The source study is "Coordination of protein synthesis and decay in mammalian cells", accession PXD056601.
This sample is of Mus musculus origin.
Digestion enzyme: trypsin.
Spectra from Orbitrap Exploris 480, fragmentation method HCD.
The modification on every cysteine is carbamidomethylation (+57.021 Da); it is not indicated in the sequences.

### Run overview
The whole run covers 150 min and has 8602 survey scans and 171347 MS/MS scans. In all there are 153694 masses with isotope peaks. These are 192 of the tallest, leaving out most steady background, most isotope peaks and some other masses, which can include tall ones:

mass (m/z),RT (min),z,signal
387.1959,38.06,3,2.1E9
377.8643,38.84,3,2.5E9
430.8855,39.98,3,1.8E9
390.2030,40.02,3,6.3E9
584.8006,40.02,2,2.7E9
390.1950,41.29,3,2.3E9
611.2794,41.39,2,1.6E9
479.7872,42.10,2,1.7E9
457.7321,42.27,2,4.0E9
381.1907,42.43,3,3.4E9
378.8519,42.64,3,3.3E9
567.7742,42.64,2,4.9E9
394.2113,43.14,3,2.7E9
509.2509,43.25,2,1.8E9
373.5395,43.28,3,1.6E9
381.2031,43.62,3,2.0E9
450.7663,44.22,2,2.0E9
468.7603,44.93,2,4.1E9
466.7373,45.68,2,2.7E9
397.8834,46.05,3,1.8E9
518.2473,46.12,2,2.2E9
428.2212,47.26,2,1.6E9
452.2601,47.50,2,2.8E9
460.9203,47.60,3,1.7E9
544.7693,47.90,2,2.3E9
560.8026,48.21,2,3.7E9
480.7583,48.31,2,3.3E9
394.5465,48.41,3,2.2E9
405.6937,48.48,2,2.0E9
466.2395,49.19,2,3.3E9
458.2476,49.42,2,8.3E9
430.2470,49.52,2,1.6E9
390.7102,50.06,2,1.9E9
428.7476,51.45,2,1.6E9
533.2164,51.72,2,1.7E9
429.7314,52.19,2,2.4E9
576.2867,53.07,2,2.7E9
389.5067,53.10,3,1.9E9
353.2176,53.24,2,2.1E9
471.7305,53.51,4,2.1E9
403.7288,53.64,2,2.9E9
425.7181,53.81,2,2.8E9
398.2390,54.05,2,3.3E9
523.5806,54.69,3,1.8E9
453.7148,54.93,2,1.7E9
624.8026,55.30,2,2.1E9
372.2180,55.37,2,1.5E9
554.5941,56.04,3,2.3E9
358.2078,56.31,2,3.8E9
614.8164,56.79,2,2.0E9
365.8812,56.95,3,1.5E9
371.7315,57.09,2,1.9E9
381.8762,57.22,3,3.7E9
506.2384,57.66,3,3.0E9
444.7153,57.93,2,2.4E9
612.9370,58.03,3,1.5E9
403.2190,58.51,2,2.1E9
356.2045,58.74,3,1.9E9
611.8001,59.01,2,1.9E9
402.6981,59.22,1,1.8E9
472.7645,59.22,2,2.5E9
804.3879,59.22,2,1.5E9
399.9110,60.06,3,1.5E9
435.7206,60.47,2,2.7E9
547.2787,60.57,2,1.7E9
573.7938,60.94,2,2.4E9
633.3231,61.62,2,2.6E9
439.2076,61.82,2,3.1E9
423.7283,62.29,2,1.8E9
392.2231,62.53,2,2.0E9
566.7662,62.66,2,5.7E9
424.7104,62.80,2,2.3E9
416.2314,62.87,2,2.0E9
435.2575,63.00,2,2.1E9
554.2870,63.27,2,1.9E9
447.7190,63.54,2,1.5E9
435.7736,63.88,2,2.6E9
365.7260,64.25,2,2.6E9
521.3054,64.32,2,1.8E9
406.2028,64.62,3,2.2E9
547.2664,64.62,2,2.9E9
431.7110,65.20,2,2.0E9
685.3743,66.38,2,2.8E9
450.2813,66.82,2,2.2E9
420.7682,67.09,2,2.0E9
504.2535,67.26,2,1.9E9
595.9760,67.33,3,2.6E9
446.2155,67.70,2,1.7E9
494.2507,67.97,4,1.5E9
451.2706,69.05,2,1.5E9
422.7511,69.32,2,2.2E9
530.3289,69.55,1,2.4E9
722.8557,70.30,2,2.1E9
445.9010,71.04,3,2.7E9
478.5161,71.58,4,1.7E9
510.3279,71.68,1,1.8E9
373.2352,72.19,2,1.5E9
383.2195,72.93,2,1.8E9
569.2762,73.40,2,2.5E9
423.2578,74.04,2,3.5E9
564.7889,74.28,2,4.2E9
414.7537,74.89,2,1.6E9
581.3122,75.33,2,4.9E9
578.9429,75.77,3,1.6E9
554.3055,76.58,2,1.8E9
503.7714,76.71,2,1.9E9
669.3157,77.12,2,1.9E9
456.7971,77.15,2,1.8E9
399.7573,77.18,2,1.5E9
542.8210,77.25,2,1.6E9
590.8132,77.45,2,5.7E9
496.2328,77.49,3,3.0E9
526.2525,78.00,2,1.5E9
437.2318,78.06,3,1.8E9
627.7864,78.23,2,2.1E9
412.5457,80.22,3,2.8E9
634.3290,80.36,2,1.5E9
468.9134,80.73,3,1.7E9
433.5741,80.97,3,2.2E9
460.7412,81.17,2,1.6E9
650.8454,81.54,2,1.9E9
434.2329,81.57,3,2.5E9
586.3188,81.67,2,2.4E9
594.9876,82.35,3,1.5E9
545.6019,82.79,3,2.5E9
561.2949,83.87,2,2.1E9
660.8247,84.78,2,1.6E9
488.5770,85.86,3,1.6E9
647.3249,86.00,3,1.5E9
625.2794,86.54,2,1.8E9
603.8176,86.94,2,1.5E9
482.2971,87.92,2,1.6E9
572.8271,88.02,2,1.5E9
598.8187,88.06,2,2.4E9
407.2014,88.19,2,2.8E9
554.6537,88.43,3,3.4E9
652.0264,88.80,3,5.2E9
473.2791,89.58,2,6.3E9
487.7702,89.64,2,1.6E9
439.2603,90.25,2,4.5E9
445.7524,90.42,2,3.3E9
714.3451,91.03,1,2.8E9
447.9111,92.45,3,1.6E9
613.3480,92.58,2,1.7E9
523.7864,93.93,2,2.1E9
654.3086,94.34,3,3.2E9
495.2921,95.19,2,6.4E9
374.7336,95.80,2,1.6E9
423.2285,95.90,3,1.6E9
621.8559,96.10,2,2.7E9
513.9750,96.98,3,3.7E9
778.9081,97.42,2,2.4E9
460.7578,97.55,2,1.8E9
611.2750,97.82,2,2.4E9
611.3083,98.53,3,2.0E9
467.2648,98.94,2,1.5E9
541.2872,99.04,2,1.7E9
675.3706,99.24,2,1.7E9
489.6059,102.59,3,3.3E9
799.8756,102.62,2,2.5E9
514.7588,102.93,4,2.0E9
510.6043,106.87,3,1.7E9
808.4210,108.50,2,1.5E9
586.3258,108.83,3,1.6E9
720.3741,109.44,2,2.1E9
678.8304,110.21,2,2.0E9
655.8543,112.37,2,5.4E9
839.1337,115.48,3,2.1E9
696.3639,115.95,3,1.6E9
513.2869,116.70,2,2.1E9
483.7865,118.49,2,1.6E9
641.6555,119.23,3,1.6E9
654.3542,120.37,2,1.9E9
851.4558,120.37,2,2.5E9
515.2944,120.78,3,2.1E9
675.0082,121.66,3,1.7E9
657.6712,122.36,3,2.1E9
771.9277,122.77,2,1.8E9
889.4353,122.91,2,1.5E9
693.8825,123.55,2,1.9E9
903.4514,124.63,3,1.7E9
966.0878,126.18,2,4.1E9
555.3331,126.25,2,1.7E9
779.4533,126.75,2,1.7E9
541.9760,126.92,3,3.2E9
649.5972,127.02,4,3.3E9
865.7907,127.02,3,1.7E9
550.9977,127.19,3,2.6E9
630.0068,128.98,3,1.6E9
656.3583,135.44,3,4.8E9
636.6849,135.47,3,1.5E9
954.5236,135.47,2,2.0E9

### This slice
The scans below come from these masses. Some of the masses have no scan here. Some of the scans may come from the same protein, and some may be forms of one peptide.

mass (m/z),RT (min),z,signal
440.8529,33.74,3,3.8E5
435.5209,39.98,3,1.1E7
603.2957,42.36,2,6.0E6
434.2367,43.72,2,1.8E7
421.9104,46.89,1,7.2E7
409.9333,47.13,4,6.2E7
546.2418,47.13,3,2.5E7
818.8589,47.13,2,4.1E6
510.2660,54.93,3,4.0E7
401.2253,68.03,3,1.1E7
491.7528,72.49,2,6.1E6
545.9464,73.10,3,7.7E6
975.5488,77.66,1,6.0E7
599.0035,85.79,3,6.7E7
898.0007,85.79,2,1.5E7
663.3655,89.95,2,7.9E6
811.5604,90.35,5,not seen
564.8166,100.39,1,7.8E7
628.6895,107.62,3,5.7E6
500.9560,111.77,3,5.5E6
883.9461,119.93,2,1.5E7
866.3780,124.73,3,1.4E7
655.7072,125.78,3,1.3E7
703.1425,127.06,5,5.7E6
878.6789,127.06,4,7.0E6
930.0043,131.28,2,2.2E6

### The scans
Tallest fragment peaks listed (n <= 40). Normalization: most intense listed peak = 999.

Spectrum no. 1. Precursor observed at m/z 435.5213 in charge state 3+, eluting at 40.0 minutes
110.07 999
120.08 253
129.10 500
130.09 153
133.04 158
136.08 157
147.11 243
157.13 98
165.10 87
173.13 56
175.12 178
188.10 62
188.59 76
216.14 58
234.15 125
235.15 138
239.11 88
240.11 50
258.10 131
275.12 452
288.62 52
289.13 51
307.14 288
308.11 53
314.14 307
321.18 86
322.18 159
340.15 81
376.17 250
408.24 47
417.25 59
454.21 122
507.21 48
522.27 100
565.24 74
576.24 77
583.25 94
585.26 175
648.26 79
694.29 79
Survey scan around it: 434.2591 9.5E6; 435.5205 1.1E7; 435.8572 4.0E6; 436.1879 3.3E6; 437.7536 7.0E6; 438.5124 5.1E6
Peaks accounted for: 147.11: y1, 307.14: y2, 454.21: y3, 583.25: y4, 275.12: b2, 376.17: b3, 188.59: b3²⁺, 507.21: b4, 129.10: y1-H2O, 130.09: y1-NH3, 565.24: y4-H2O, 694.29: y5-NH3, 288.62: b5-H2O²⁺, 239.11: internal HT, 308.11: internal FC, 110.07: H immonium, 120.08: F immonium, 133.04: C(cam) immonium
Candidates:
- HHTMSQEFCK (99%)
Protein: E3 ubiquitin-protein ligase BRE1A (Rnf20, Q5DTM8)

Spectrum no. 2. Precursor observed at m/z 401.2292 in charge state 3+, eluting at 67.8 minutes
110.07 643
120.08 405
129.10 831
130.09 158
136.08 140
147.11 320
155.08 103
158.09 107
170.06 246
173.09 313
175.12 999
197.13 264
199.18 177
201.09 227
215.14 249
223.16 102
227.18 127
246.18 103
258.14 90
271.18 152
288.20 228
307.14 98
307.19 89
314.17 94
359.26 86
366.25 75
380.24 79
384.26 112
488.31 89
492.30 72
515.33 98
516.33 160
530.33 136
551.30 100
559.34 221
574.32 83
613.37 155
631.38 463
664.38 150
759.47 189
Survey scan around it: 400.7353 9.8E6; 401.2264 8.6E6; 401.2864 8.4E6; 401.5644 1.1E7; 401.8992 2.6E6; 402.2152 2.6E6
Peaks accounted for: 175.12: y1, 288.20: y2, 530.33: y4, 631.38: y5, 759.47: y6, 380.24: y6²⁺, 201.09: b2, 158.09: y1-NH3, 271.18: y2-NH3, 384.26: y3-NH3, 613.37: y5-H2O, 307.19: y5-H2O²⁺, 492.30: y8-H2O²⁺, 173.09: a2
Candidates:
- AEELKTELLR (99%)
Protein: STAM-binding protein (Stambp, Q9CQ26)

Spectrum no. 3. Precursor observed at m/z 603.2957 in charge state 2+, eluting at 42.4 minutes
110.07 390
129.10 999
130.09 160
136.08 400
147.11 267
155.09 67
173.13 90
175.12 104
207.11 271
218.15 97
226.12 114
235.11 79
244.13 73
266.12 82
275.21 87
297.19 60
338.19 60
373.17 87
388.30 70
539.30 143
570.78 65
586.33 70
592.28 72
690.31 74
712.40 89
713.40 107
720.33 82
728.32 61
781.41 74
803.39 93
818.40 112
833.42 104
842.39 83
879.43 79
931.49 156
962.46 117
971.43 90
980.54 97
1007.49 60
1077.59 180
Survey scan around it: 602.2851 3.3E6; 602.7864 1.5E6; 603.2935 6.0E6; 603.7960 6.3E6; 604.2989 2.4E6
Peaks accounted for: 147.11: y1, 218.15: y2, 592.28: y5, 720.33: y6, 833.42: y7, 962.46: y8, 244.13: b2, 373.17: b3, 129.10: y1-H2O, 130.09: y1-NH3, 226.12: b2-H2O, 728.32: b6-NH3
Candidates:
- DKEIQMNEAK (99%)
Protein: Autophagy-related protein 16-1 (Atg16l1, Q8C0J2)

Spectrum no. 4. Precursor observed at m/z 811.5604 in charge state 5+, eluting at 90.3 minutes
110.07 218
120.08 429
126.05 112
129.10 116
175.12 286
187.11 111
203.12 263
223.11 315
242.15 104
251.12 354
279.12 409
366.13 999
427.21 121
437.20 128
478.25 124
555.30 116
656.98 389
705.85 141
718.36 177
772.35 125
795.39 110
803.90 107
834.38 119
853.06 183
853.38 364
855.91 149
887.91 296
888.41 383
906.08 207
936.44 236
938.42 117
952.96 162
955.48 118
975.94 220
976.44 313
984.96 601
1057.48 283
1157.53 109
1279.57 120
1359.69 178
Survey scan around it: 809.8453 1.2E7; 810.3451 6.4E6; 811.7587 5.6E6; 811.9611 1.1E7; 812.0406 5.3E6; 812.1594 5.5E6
Peaks accounted for: 175.12: y1, 427.21: y3, 555.30: y4, 718.36: y5, 975.94: y15²⁺, 1057.48: y16²⁺, 1157.53: y18²⁺, 853.06: y21³⁺, 279.12: b2, 938.42: y14-H2O²⁺, 251.12: a2, 110.07: H immonium, 120.08: F immonium, 853.38: y21³⁺ isotope, 976.44: y15²⁺ isotope
Candidates:
- FMIQGGDFSNQNGTGGESIYGEKFEDENFHYKHDR (90%)
Protein: Peptidyl-prolyl cis-trans isomerase D (Ppid, Q9CR16)

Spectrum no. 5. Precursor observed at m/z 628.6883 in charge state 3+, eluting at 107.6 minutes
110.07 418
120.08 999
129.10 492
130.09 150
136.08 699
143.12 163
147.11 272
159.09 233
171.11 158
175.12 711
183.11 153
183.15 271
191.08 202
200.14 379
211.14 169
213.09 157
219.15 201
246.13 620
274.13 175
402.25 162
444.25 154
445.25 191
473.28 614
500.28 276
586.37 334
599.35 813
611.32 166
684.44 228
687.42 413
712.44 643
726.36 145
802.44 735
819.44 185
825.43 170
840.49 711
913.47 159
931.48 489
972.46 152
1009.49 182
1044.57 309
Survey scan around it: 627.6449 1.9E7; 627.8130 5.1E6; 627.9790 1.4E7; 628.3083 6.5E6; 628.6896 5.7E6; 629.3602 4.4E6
Peaks accounted for: 175.12: y1, 402.25: y3, 473.28: y4, 586.37: y5, 687.42: y6, 802.44: y7, 931.48: y8, 1044.57: y9, 500.28: b4, 599.35: b5, 712.44: b6, 840.49: b7, 913.47: y8-H2O, 684.44: a6
Candidates:
- LRTEVIQLEDTLAQVR (99%)
Protein: E3 ubiquitin-protein ligase BRE1A (Rnf20, Q5DTM8) (or a close relative)

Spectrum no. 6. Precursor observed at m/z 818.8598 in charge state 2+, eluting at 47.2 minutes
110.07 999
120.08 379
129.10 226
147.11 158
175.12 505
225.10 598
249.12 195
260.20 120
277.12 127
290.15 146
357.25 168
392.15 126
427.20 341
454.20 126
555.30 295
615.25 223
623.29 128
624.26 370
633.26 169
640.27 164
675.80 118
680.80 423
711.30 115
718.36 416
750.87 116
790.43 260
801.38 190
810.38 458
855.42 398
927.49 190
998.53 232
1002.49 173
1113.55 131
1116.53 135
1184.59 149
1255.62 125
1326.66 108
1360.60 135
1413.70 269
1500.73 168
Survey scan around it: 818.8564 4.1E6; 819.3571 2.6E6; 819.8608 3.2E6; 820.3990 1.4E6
Compared with scan 4, this peptide measures about 2417.06 Da lighter. Recurring here: scan 4's y1, y3, y4 and y5.
Peaks accounted for: 175.12: y1, 290.15: y2, 427.20: y3, 555.30: y4, 718.36: y5, 855.42: y6, 1002.49: y7, 1116.53: y8, 623.29: y9²⁺, 1360.60: y10, 680.80: y10²⁺, 277.12: b2, 392.15: b3, 249.12: a2, 110.07: H immonium, 120.08: F immonium
Candidates:
- FEDENFHYKHDR (99%)
Protein: Peptidyl-prolyl cis-trans isomerase D (Ppid, Q9CR16)

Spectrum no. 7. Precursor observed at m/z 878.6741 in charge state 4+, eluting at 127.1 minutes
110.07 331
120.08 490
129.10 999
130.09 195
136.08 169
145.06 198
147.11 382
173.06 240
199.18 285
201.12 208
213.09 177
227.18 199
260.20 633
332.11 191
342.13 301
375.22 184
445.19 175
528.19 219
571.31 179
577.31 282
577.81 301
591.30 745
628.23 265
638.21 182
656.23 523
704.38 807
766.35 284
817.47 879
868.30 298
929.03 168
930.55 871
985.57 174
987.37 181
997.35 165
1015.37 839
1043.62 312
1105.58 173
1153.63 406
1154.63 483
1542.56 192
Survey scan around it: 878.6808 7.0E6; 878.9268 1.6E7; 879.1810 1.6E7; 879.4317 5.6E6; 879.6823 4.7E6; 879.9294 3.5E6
Peaks accounted for: 147.11: y1, 260.20: y2, 375.22: y3, 591.30: y5, 704.38: y6, 817.47: y7, 930.55: y8, 929.03: y16²⁺, 985.57: y17²⁺, 173.06: b2, 656.23: b7, 868.30: b9, 1015.37: b10, 1542.56: b15, 129.10: y1-H2O, 130.09: y1-NH3, 638.21: b7-H2O, 145.06: a2, 628.23: a7, 199.18: internal IL-CO, 201.12: internal IS, 213.09: internal PD, 227.18: internal IL, 332.11: internal SED, 342.13: internal PED, 445.19: internal ISED, 528.19: internal PEDAD, 110.07: H immonium, 120.08: F immonium
Candidates:
- DGSGDSHPDFPEDADIDLKDVDKILLISEDLK (90%)
Protein: Peptidyl-prolyl cis-trans isomerase D (Ppid, Q9CR16)

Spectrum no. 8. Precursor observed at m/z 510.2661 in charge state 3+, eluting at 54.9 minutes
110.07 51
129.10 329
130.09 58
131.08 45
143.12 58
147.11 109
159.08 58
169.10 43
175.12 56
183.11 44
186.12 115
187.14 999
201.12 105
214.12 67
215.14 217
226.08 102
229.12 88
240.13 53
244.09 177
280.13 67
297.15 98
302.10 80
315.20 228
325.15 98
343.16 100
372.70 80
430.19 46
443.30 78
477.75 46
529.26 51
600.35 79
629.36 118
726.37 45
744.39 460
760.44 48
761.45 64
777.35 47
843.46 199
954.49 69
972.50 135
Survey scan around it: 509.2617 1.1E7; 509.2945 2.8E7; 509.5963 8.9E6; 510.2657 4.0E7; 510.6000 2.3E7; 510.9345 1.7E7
Peaks accounted for: 147.11: y1, 315.20: y3, 443.30: y4, 629.36: y6, 744.39: y7, 372.70: y7²⁺, 843.46: y8, 972.50: y9, 215.14: b2, 129.10: y1-H2O, 130.09: y1-NH3, 201.12: y2-NH3, 726.37: y7-H2O, 954.49: y9-H2O, 477.75: y9-H2O²⁺, 187.14: a2, 169.10: internal PA, 186.12: internal NV-CO, 214.12: internal NV, 226.08: internal EN-H2O, 229.12: internal VE, 244.09: internal EN, 302.10: internal N(deam)GE, 325.15: internal ENV-H2O, 343.16: internal ENV, 430.19: internal N(deam)GEK
Candidates:
- TLENVEVN(deam)GEKPAK (99%)
Protein: Peptidyl-prolyl cis-trans isomerase D (Ppid, Q9CR16)

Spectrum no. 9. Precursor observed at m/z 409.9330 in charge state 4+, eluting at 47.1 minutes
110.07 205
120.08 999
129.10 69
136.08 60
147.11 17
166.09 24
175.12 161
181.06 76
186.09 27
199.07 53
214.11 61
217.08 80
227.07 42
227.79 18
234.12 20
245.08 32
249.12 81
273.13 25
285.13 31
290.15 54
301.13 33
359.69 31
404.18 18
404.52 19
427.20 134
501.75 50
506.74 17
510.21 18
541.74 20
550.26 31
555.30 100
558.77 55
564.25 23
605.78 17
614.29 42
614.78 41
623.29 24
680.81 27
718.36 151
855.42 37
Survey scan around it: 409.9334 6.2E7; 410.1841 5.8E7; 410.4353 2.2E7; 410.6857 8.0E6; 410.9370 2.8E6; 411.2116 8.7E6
Same neutral mass as scan 6, at another charge and at about the same time. Shared peaks include scan 6's y1, y2, y3, y4, y5, y6, y9²⁺ and y10²⁺.
Peaks accounted for: 175.12: y1, 290.15: y2, 427.20: y3, 214.11: y3²⁺, 555.30: y4, 718.36: y5, 359.69: y5²⁺, 855.42: y6, 501.75: y7²⁺, 558.77: y8²⁺, 623.29: y9²⁺, 680.81: y10²⁺, 550.26: y8-NH3²⁺, 614.29: y9-H2O²⁺, 614.78: y9-NH3²⁺, 249.12: a2, 217.08: internal ED-CO, 227.07: internal ED-H2O, 245.08: internal ED, 273.13: internal HY-CO, 285.13: internal FH, 301.13: internal HY, 110.07: H immonium, 120.08: F immonium, 136.08: Y immonium
Candidates:
- FEDENFHYKHDR (99%)
Protein: Peptidyl-prolyl cis-trans isomerase D (Ppid, Q9CR16)

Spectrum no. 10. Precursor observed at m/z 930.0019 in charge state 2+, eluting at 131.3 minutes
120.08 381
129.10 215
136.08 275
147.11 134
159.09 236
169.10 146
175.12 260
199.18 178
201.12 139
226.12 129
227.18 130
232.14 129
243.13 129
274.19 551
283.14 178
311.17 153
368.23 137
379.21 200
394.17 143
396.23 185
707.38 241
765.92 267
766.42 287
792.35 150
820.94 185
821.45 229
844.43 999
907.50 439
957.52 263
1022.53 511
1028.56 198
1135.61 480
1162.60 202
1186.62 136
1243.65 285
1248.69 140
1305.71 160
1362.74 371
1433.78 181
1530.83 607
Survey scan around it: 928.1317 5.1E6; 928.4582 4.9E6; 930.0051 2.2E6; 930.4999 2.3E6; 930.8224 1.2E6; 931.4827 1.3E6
Peaks accounted for: 175.12: y1, 232.14: y2, 379.21: y3, 707.38: y6, 907.50: y8, 1022.53: y9, 1135.61: y10, 1248.69: y11, 1305.71: y12, 1362.74: y13, 1433.78: y14, 1530.83: y15, 765.92: y15²⁺, 201.12: b2, 820.94: y16-H2O²⁺, 311.17: b3-H2O, 169.10: internal PA, 199.18: internal LL-CO, 226.12: internal QP, 227.18: internal LL, 283.14: internal PAGG, 396.23: internal PAGGL, 120.08: F immonium, 766.42: y15²⁺ isotope, 821.45: y16-H2O²⁺ isotope
Candidates:
- LSQPAGGLLDSITNIFGR (99%)
Protein: Autophagy-related protein 16-1 (Atg16l1, Q8C0J2)

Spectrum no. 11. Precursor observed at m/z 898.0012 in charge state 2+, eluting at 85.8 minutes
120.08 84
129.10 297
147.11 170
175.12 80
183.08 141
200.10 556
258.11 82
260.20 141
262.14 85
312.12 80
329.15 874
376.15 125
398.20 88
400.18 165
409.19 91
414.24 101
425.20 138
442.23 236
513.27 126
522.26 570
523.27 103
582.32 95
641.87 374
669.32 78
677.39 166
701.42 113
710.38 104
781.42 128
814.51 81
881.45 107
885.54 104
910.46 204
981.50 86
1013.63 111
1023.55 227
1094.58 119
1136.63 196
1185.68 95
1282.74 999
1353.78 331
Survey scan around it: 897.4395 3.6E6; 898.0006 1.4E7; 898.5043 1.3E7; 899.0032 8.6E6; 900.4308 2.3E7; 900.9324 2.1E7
Peaks accounted for: 147.11: y1, 260.20: y2, 701.42: y6, 814.51: y7, 885.54: y8, 1013.63: y9, 1185.68: y11, 1282.74: y12, 641.87: y12²⁺, 1353.78: y13, 677.39: y13²⁺, 200.10: b2, 329.15: b3, 442.23: b4, 513.27: b5, 910.46: b9, 981.50: b10, 1094.58: b11, 129.10: y1-H2O, 183.08: b2-NH3, 312.12: b3-NH3, 425.20: b4-NH3, 414.24: a4, 258.11: internal QE, 398.20: internal PGDK, 582.32: internal PGDKAI
Candidates:
- AQEIAPGDKAIQAELLK (99%)
Protein: Peptidyl-prolyl cis-trans isomerase D (Ppid, Q9CR16)

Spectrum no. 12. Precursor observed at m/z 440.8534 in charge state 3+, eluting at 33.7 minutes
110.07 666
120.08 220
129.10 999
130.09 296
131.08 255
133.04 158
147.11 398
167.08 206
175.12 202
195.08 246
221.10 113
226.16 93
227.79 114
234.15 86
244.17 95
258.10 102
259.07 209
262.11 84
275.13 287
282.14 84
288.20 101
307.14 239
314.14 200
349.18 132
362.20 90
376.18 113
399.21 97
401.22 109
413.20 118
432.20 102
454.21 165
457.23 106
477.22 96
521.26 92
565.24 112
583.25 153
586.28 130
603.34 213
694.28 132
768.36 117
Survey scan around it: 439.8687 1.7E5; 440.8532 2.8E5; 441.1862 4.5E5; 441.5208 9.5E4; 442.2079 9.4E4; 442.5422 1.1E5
Relative to scan 1, the neutral mass is about 16.00 Da heavier. The peaks in common include that scan's b2, b3, y1, y2, y3 and y4.
Peaks accounted for: 147.11: y1, 307.14: y2, 454.21: y3, 583.25: y4, 275.13: b2, 376.18: b3, 262.11: b4²⁺, 129.10: y1-H2O, 130.09: y1-NH3, 565.24: y4-H2O, 694.28: y5-NH3, 110.07: H immonium, 120.08: F immonium, 133.04: C(cam) immonium
Candidates:
- HHTM(ox)SQEFCK (99%)
Protein: E3 ubiquitin-protein ligase BRE1A (Rnf20, Q5DTM8)

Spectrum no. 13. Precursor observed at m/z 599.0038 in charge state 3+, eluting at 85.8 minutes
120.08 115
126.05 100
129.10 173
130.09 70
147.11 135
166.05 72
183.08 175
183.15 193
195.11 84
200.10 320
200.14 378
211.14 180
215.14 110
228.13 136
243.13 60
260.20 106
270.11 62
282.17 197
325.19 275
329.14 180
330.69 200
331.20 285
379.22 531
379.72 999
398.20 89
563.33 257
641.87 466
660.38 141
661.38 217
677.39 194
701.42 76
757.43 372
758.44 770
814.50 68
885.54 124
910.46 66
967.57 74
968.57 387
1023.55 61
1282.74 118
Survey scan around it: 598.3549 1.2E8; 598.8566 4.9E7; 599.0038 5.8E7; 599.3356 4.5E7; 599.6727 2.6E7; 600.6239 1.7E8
The same neutral mass as scan 11, in a different charge state and at about the same time. Recurring here: scan 11's y1, y2, y6, y7, y8, y12, y12²⁺ and y13²⁺.
Peaks accounted for: 147.11: y1, 260.20: y2, 701.42: y6, 814.50: y7, 885.54: y8, 1282.74: y12, 641.87: y12²⁺, 677.39: y13²⁺, 200.10: b2, 329.14: b3, 910.46: b9, 129.10: y1-H2O, 130.09: y1-NH3, 183.08: b2-NH3, 270.11: internal PGD, 398.20: internal PGDK
Candidates:
- AQEIAPGDKAIQAELLK (99%)
Protein: Peptidyl-prolyl cis-trans isomerase D (Ppid, Q9CR16)
Another precursor seems to contribute: NLPLPPPPPPR (2+), giving 228.13: b2, 325.19: b3, 563.33: y5, 660.38: y6, 757.43: y7, 967.57: y9

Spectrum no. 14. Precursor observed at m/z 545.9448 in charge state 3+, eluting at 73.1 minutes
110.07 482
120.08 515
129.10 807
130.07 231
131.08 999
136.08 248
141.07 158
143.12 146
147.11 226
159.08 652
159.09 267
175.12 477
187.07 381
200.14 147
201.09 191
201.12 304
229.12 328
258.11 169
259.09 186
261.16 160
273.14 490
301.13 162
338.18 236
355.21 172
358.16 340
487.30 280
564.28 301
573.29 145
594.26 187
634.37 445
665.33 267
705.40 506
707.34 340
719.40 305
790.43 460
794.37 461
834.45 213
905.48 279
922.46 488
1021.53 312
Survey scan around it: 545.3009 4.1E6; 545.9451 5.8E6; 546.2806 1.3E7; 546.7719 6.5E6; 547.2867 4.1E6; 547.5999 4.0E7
Peaks accounted for: 175.12: y1, 338.18: y2, 564.28: y4, 665.33: y5, 794.37: y6, 922.46: y7, 1021.53: y8, 159.08: b2, 141.07: b2-H2O, 131.08: a2, 358.16: internal VEE, 136.08: Y immonium
Candidates:
- SAVEEVVKETPEYR (99%)
Protein: E3 ubiquitin-protein ligase BRE1A (Rnf20, Q5DTM8)

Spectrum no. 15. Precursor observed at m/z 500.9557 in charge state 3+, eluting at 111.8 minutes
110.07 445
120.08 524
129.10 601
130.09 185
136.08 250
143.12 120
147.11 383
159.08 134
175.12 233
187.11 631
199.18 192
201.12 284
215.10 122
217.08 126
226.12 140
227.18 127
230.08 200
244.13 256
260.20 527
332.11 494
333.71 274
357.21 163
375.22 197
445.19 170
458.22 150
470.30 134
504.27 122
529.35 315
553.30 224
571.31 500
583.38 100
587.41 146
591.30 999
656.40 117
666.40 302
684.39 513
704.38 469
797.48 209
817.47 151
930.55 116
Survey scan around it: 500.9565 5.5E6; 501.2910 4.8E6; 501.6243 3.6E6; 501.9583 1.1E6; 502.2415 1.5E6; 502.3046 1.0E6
Compared with scan 7, the neutral mass is about 2010.82 Da lighter. Recurring here: scan 7's y1, y2, y3, y5, y6, y7 and y8.
Peaks accounted for: 147.11: y1, 260.20: y2, 375.22: y3, 504.27: y4, 591.30: y5, 704.38: y6, 817.47: y7, 930.55: y8, 215.10: b2, 458.22: b4, 571.31: b5, 684.39: b6, 797.48: b7, 129.10: y1-H2O, 130.09: y1-NH3, 357.21: y3-H2O, 553.30: b5-H2O, 187.11: a2, 656.40: a6, 199.18: internal IL-CO, 201.12: internal IS, 217.08: internal SE, 227.18: internal IL, 244.13: internal DK, 332.11: internal SED, 445.19: internal ISED, 470.30: internal DKIL
Candidates:
- DVDKILLISEDLK (99%)
Protein: Peptidyl-prolyl cis-trans isomerase D (Ppid, Q9CR16)

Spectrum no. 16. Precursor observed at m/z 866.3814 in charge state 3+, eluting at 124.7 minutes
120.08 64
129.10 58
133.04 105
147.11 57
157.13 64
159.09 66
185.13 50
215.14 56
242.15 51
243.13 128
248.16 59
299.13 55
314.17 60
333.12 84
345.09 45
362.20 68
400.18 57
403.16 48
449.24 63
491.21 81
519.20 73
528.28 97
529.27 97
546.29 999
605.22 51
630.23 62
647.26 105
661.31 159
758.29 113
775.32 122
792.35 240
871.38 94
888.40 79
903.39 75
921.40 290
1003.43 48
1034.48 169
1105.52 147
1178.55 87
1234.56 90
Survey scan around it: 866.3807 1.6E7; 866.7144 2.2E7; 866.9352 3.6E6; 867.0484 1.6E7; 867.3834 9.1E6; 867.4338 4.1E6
Peaks accounted for: 147.11: y1, 248.16: y2, 362.20: y3, 449.24: y4, 546.29: y5, 661.31: y6, 792.35: y7, 921.40: y8, 1034.48: y9, 1105.52: y10, 1234.56: y11, 333.12: b3, 519.20: b4, 647.26: b5, 775.32: b7, 888.40: b8, 1003.43: b9, 129.10: y1-H2O, 528.28: y5-H2O, 529.27: y5-NH3, 903.39: y8-H2O, 630.23: b5-NH3, 758.29: b7-NH3, 871.38: b8-NH3, 491.21: a4, 157.13: internal AI-CO, 185.13: internal AI, 215.14: internal LE-CO, 242.15: internal GAI, 243.13: internal LE, 299.13: internal PSN, 314.17: internal LEA, 400.18: internal PSNT, 403.16: internal CLE, 133.04: C(cam) immonium, 159.09: W immonium
Candidates:
- MSNWQGAIDSCLEALEMDPSNTK (99%)
Protein: Peptidyl-prolyl cis-trans isomerase D (Ppid, Q9CR16)

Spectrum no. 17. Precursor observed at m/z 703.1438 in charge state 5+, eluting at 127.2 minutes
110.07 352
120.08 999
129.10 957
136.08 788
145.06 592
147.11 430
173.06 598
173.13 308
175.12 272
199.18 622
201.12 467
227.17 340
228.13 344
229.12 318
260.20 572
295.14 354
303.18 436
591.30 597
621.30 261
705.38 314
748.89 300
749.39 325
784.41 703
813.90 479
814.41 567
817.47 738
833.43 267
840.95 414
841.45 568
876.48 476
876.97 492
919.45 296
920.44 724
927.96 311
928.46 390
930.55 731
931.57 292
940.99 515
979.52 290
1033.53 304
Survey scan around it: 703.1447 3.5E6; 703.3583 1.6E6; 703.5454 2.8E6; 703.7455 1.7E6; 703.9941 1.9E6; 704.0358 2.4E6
The same neutral mass as scan 7, in a different charge state and at about the same time. Recurring here: that scan's b2, y1, y2, y5, y7 and y8.
Peaks accounted for: 147.11: y1, 260.20: y2, 591.30: y5, 817.47: y7, 930.55: y8, 173.06: b2, 129.10: y1-H2O, 145.06: a2, 110.07: H immonium, 120.08: F immonium
Candidates:
- DGSGDSHPDFPEDADIDLKDVDKILLISEDLK (60%)
- anything else (40%)
Protein: Peptidyl-prolyl cis-trans isomerase D (Ppid, Q9CR16), if the peptide is right

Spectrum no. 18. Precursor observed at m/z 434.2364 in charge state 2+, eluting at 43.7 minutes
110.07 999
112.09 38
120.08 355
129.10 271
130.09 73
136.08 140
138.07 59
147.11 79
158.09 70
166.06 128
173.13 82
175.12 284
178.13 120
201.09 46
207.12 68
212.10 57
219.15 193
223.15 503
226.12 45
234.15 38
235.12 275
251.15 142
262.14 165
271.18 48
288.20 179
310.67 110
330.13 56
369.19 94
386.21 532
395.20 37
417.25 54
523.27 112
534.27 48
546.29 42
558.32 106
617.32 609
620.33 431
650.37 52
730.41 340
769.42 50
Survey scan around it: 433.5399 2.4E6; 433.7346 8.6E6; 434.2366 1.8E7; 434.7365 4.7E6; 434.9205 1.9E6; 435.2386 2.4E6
Peaks accounted for: 175.12: y1, 288.20: y2, 417.25: y3, 546.29: y4, 617.32: y5, 730.41: y6, 251.15: b2, 226.12: b4²⁺, 158.09: y1-NH3, 271.18: y2-NH3, 223.15: a2, 201.09: internal AE, 330.13: internal AEE, 110.07: H immonium, 112.09: R-NH3 immonium
Candidates:
- HIAEELR (75%)
- HLAEELR (25%)
Leucine and isoleucine cannot be told apart here.
Protein: Autophagy-related protein 16-1 (Atg16l1, Q8C0J2) (or a close relative)

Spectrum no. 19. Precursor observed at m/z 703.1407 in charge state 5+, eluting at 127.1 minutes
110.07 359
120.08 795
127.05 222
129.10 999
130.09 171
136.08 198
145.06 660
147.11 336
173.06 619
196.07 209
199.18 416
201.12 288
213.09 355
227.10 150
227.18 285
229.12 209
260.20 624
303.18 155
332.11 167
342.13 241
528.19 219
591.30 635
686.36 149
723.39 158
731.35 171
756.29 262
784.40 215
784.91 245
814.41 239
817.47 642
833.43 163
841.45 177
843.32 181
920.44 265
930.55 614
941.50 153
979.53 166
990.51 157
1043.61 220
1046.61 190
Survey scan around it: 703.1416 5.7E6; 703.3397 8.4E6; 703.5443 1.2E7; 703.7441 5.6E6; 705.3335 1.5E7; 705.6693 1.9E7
The same neutral mass as scan 7, at another charge and at about the same time. The peaks in common include scan 7's b2, y1, y2, y5, y7 and y8.
Peaks accounted for: 147.11: y1, 260.20: y2, 591.30: y5, 817.47: y7, 930.55: y8, 173.06: b2, 129.10: y1-H2O, 130.09: y1-NH3, 145.06: a2, 199.18: internal IL-CO, 201.12: internal IS, 213.09: internal PD, 227.10: internal PE, 227.18: internal IL, 229.12: internal DI, 332.11: internal SED, 342.13: internal PED, 528.19: internal PEDAD, 110.07: H immonium, 120.08: F immonium
Candidates:
- DGSGDSHPDFPEDADIDLKDVDKILLISEDLK (60%)
- anything else (40%)
Protein: Peptidyl-prolyl cis-trans isomerase D (Ppid, Q9CR16), if the peptide is right

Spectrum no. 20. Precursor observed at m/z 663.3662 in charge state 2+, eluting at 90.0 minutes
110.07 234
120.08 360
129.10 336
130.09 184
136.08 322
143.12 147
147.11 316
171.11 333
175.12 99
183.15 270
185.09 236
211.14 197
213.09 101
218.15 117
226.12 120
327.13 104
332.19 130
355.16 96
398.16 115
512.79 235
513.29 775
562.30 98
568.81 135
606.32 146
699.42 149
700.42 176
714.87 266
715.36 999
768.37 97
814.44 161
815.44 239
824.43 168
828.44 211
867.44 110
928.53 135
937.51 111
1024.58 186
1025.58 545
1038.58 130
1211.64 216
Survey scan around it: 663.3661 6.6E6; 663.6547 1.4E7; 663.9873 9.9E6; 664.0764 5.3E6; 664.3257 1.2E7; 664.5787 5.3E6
Peaks accounted for: 175.12: y1, 715.36: y6, 828.44: y7, 1038.58: y9
Candidates:
- LSSPLLPSQPMR (90%)
Protein: V-set and immunoglobulin domain-containing protein 10 (Vsig10, D3YX43)
Another precursor seems to contribute: DPNAYPQEHLYVMVNAK (3+), giving 147.11: y1, 213.09: b2, 218.15: y2, 327.13: b3, 332.19: y3, 398.16: b4, 562.30: y5, 824.43: y7, 937.51: y8

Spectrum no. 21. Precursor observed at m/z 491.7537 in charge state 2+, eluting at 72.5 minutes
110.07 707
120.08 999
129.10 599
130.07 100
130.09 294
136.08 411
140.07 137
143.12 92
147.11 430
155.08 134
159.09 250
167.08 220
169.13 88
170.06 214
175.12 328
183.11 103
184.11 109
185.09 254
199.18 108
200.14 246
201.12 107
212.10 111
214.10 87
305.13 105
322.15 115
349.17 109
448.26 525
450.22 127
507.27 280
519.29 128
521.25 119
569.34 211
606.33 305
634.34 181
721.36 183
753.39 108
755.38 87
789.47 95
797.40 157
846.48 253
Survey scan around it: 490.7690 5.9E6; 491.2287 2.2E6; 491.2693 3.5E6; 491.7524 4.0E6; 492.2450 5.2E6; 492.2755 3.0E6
Peaks accounted for: 147.11: y1, 448.26: y4, 519.29: y5, 606.33: y6, 753.39: y7, 129.10: y1-H2O, 130.09: y1-NH3, 212.10: b2-H2O, 120.08: F immonium
Candidates:
- QTFSAPGFK (99%)
Protein: Autophagy-related protein 16-1 (Atg16l1, Q8C0J2)

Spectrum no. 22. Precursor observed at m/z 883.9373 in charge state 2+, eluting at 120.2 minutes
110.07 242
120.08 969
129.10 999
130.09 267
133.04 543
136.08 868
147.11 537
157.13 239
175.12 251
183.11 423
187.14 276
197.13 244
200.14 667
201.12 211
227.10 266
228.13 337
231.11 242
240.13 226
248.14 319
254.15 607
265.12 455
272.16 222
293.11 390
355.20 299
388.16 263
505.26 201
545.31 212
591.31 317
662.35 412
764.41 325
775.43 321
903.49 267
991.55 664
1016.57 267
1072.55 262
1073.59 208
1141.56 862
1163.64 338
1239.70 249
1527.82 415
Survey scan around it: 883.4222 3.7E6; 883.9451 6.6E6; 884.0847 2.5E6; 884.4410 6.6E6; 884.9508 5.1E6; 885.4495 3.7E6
Peaks accounted for: 147.11: y1, 591.31: y6, 662.35: y7, 775.43: y8, 903.49: y9, 1016.57: y10, 1163.64: y11, 228.13: b2, 388.16: b3, 129.10: y1-H2O, 130.09: y1-NH3, 201.12: y2-NH3, 200.14: a2, 254.15: internal LAS-H2O, 272.16: internal LAS, 120.08: F immonium, 133.04: C(cam) immonium
Candidates:
- NLCSEFLQLASANTAK (99%)
Protein: STAM-binding protein (Stambp, Q9CQ26)

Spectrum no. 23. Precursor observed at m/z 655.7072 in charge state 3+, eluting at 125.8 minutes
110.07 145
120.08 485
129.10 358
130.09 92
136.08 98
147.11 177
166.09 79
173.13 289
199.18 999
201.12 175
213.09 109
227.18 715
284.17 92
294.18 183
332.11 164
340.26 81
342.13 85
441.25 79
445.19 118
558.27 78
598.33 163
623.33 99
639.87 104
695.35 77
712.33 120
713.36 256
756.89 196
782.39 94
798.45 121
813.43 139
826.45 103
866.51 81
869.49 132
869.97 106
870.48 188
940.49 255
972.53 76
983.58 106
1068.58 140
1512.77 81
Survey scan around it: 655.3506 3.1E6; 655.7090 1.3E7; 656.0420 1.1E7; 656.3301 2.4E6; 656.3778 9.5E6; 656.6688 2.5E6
Peaks accounted for: 147.11: y1, 294.18: y2, 441.25: y3, 713.36: y6, 826.45: y7, 940.49: y8, 1068.58: y9, 1512.77: y13, 756.89: y13²⁺, 813.43: y14²⁺, 869.97: y15²⁺, 227.18: b2, 340.26: b3, 129.10: y1-H2O, 130.09: y1-NH3, 695.35: y6-H2O, 199.18: a2, 173.13: internal IS-CO, 201.12: internal IS, 332.11: internal SED, 445.19: internal ISED, 120.08: F immonium, 870.48: y15²⁺ isotope
Candidates:
- ILLISEDLKNIGNTFFK (99%)
Protein: Peptidyl-prolyl cis-trans isomerase D (Ppid, Q9CR16)

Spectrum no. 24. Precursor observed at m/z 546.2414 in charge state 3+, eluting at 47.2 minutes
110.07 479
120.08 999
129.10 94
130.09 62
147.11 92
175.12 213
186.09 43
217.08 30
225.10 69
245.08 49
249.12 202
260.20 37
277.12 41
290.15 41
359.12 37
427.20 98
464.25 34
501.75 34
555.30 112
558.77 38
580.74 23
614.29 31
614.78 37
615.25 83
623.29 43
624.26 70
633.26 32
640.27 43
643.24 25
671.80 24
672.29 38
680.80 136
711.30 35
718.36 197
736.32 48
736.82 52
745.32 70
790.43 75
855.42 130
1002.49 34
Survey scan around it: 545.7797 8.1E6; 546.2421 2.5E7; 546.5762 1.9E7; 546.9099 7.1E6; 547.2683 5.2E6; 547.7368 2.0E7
Same neutral mass as scan 9, in a different charge state and at about the same time. Recurring here: scan 9's y3, y4, y5, y6, y7²⁺, y8²⁺, y9²⁺ and y10²⁺.
Peaks accounted for: 175.12: y1, 290.15: y2, 427.20: y3, 555.30: y4, 718.36: y5, 855.42: y6, 1002.49: y7, 501.75: y7²⁺, 558.77: y8²⁺, 623.29: y9²⁺, 680.80: y10²⁺, 745.32: y11²⁺, 277.12: b2, 614.29: y9-H2O²⁺, 614.78: y9-NH3²⁺, 671.80: y10-H2O²⁺, 672.29: y10-NH3²⁺, 736.32: y11-H2O²⁺, 736.82: y11-NH3²⁺, 249.12: a2, 217.08: internal ED-CO, 245.08: internal ED, 359.12: internal DEN, 110.07: H immonium, 120.08: F immonium
Candidates:
- FEDENFHYKHDR (99%)
Protein: Peptidyl-prolyl cis-trans isomerase D (Ppid, Q9CR16)

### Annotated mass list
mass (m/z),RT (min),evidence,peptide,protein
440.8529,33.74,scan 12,HHTM(ox)SQEFCK,Rnf20
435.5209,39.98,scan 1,HHTMSQEFCK,Rnf20
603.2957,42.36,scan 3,DKEIQMNEAK,Atg16l1
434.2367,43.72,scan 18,HIAEELR (I or L uncertain),Atg16l1 (or a close relative)
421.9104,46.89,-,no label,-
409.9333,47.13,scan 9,FEDENFHYKHDR,Ppid
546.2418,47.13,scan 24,FEDENFHYKHDR,Ppid
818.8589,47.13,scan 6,FEDENFHYKHDR,Ppid
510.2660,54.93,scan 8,TLENVEVN(deam)GEKPAK,Ppid
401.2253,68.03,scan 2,AEELKTELLR,Stambp
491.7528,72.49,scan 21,QTFSAPGFK,Atg16l1
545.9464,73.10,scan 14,SAVEEVVKETPEYR,Rnf20
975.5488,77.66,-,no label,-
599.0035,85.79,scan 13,AQEIAPGDKAIQAELLK,Ppid
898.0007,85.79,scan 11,AQEIAPGDKAIQAELLK,Ppid
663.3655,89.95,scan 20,LSSPLLPSQPMR,Vsig10
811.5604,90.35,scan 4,FMIQGGDFSNQNGTGGESIYGEKFEDENFHYKHDR,Ppid
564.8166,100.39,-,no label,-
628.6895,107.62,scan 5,LRTEVIQLEDTLAQVR,Rnf20 (or a close relative)
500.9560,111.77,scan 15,DVDKILLISEDLK,Ppid
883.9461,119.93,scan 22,NLCSEFLQLASANTAK,Stambp
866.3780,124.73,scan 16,MSNWQGAIDSCLEALEMDPSNTK,Ppid
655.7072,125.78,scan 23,ILLISEDLKNIGNTFFK,Ppid
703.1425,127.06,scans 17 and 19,DGSGDSHPDFPEDADIDLKDVDKILLISEDLK (uncertain),"Ppid, if the peptide is right"
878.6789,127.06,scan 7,DGSGDSHPDFPEDADIDLKDVDKILLISEDLK,Ppid
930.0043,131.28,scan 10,LSQPAGGLLDSITNIFGR,Atg16l1

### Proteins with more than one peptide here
- Scans 1, 5, 12 and 14: 3 peptides of E3 ubiquitin-protein ligase BRE1A (Rnf20, Q5DTM8). These scans cover residues 243-252, 369-382 and 434-449 of its 973 residues. 1 of the peptides could also come from a close relative.
- Scans 2 and 22: 2 peptides of STAM-binding protein (Stambp, Q9CQ26). These scans cover residues 103-112 and 262-277 of its 424 residues.
- Scans 3, 10, 18 and 21: 4 peptides of Autophagy-related protein 16-1 (Atg16l1, Q8C0J2). These scans cover residues 16-22, 121-130, 268-285 and 524-532 of its 607 residues. 1 of the peptides could also come from a close relative.
- Scans 4, 6, 7, 8, 9, 11, 13, 15, 16, 23 and 24: 8 peptides of Peptidyl-prolyl cis-trans isomerase D (Ppid, Q9CR16). These scans cover residues 80-114, 161-174, 196-235, 286-308 and 333-349 of its 370 residues. Scans 17 and 19 may belong here too.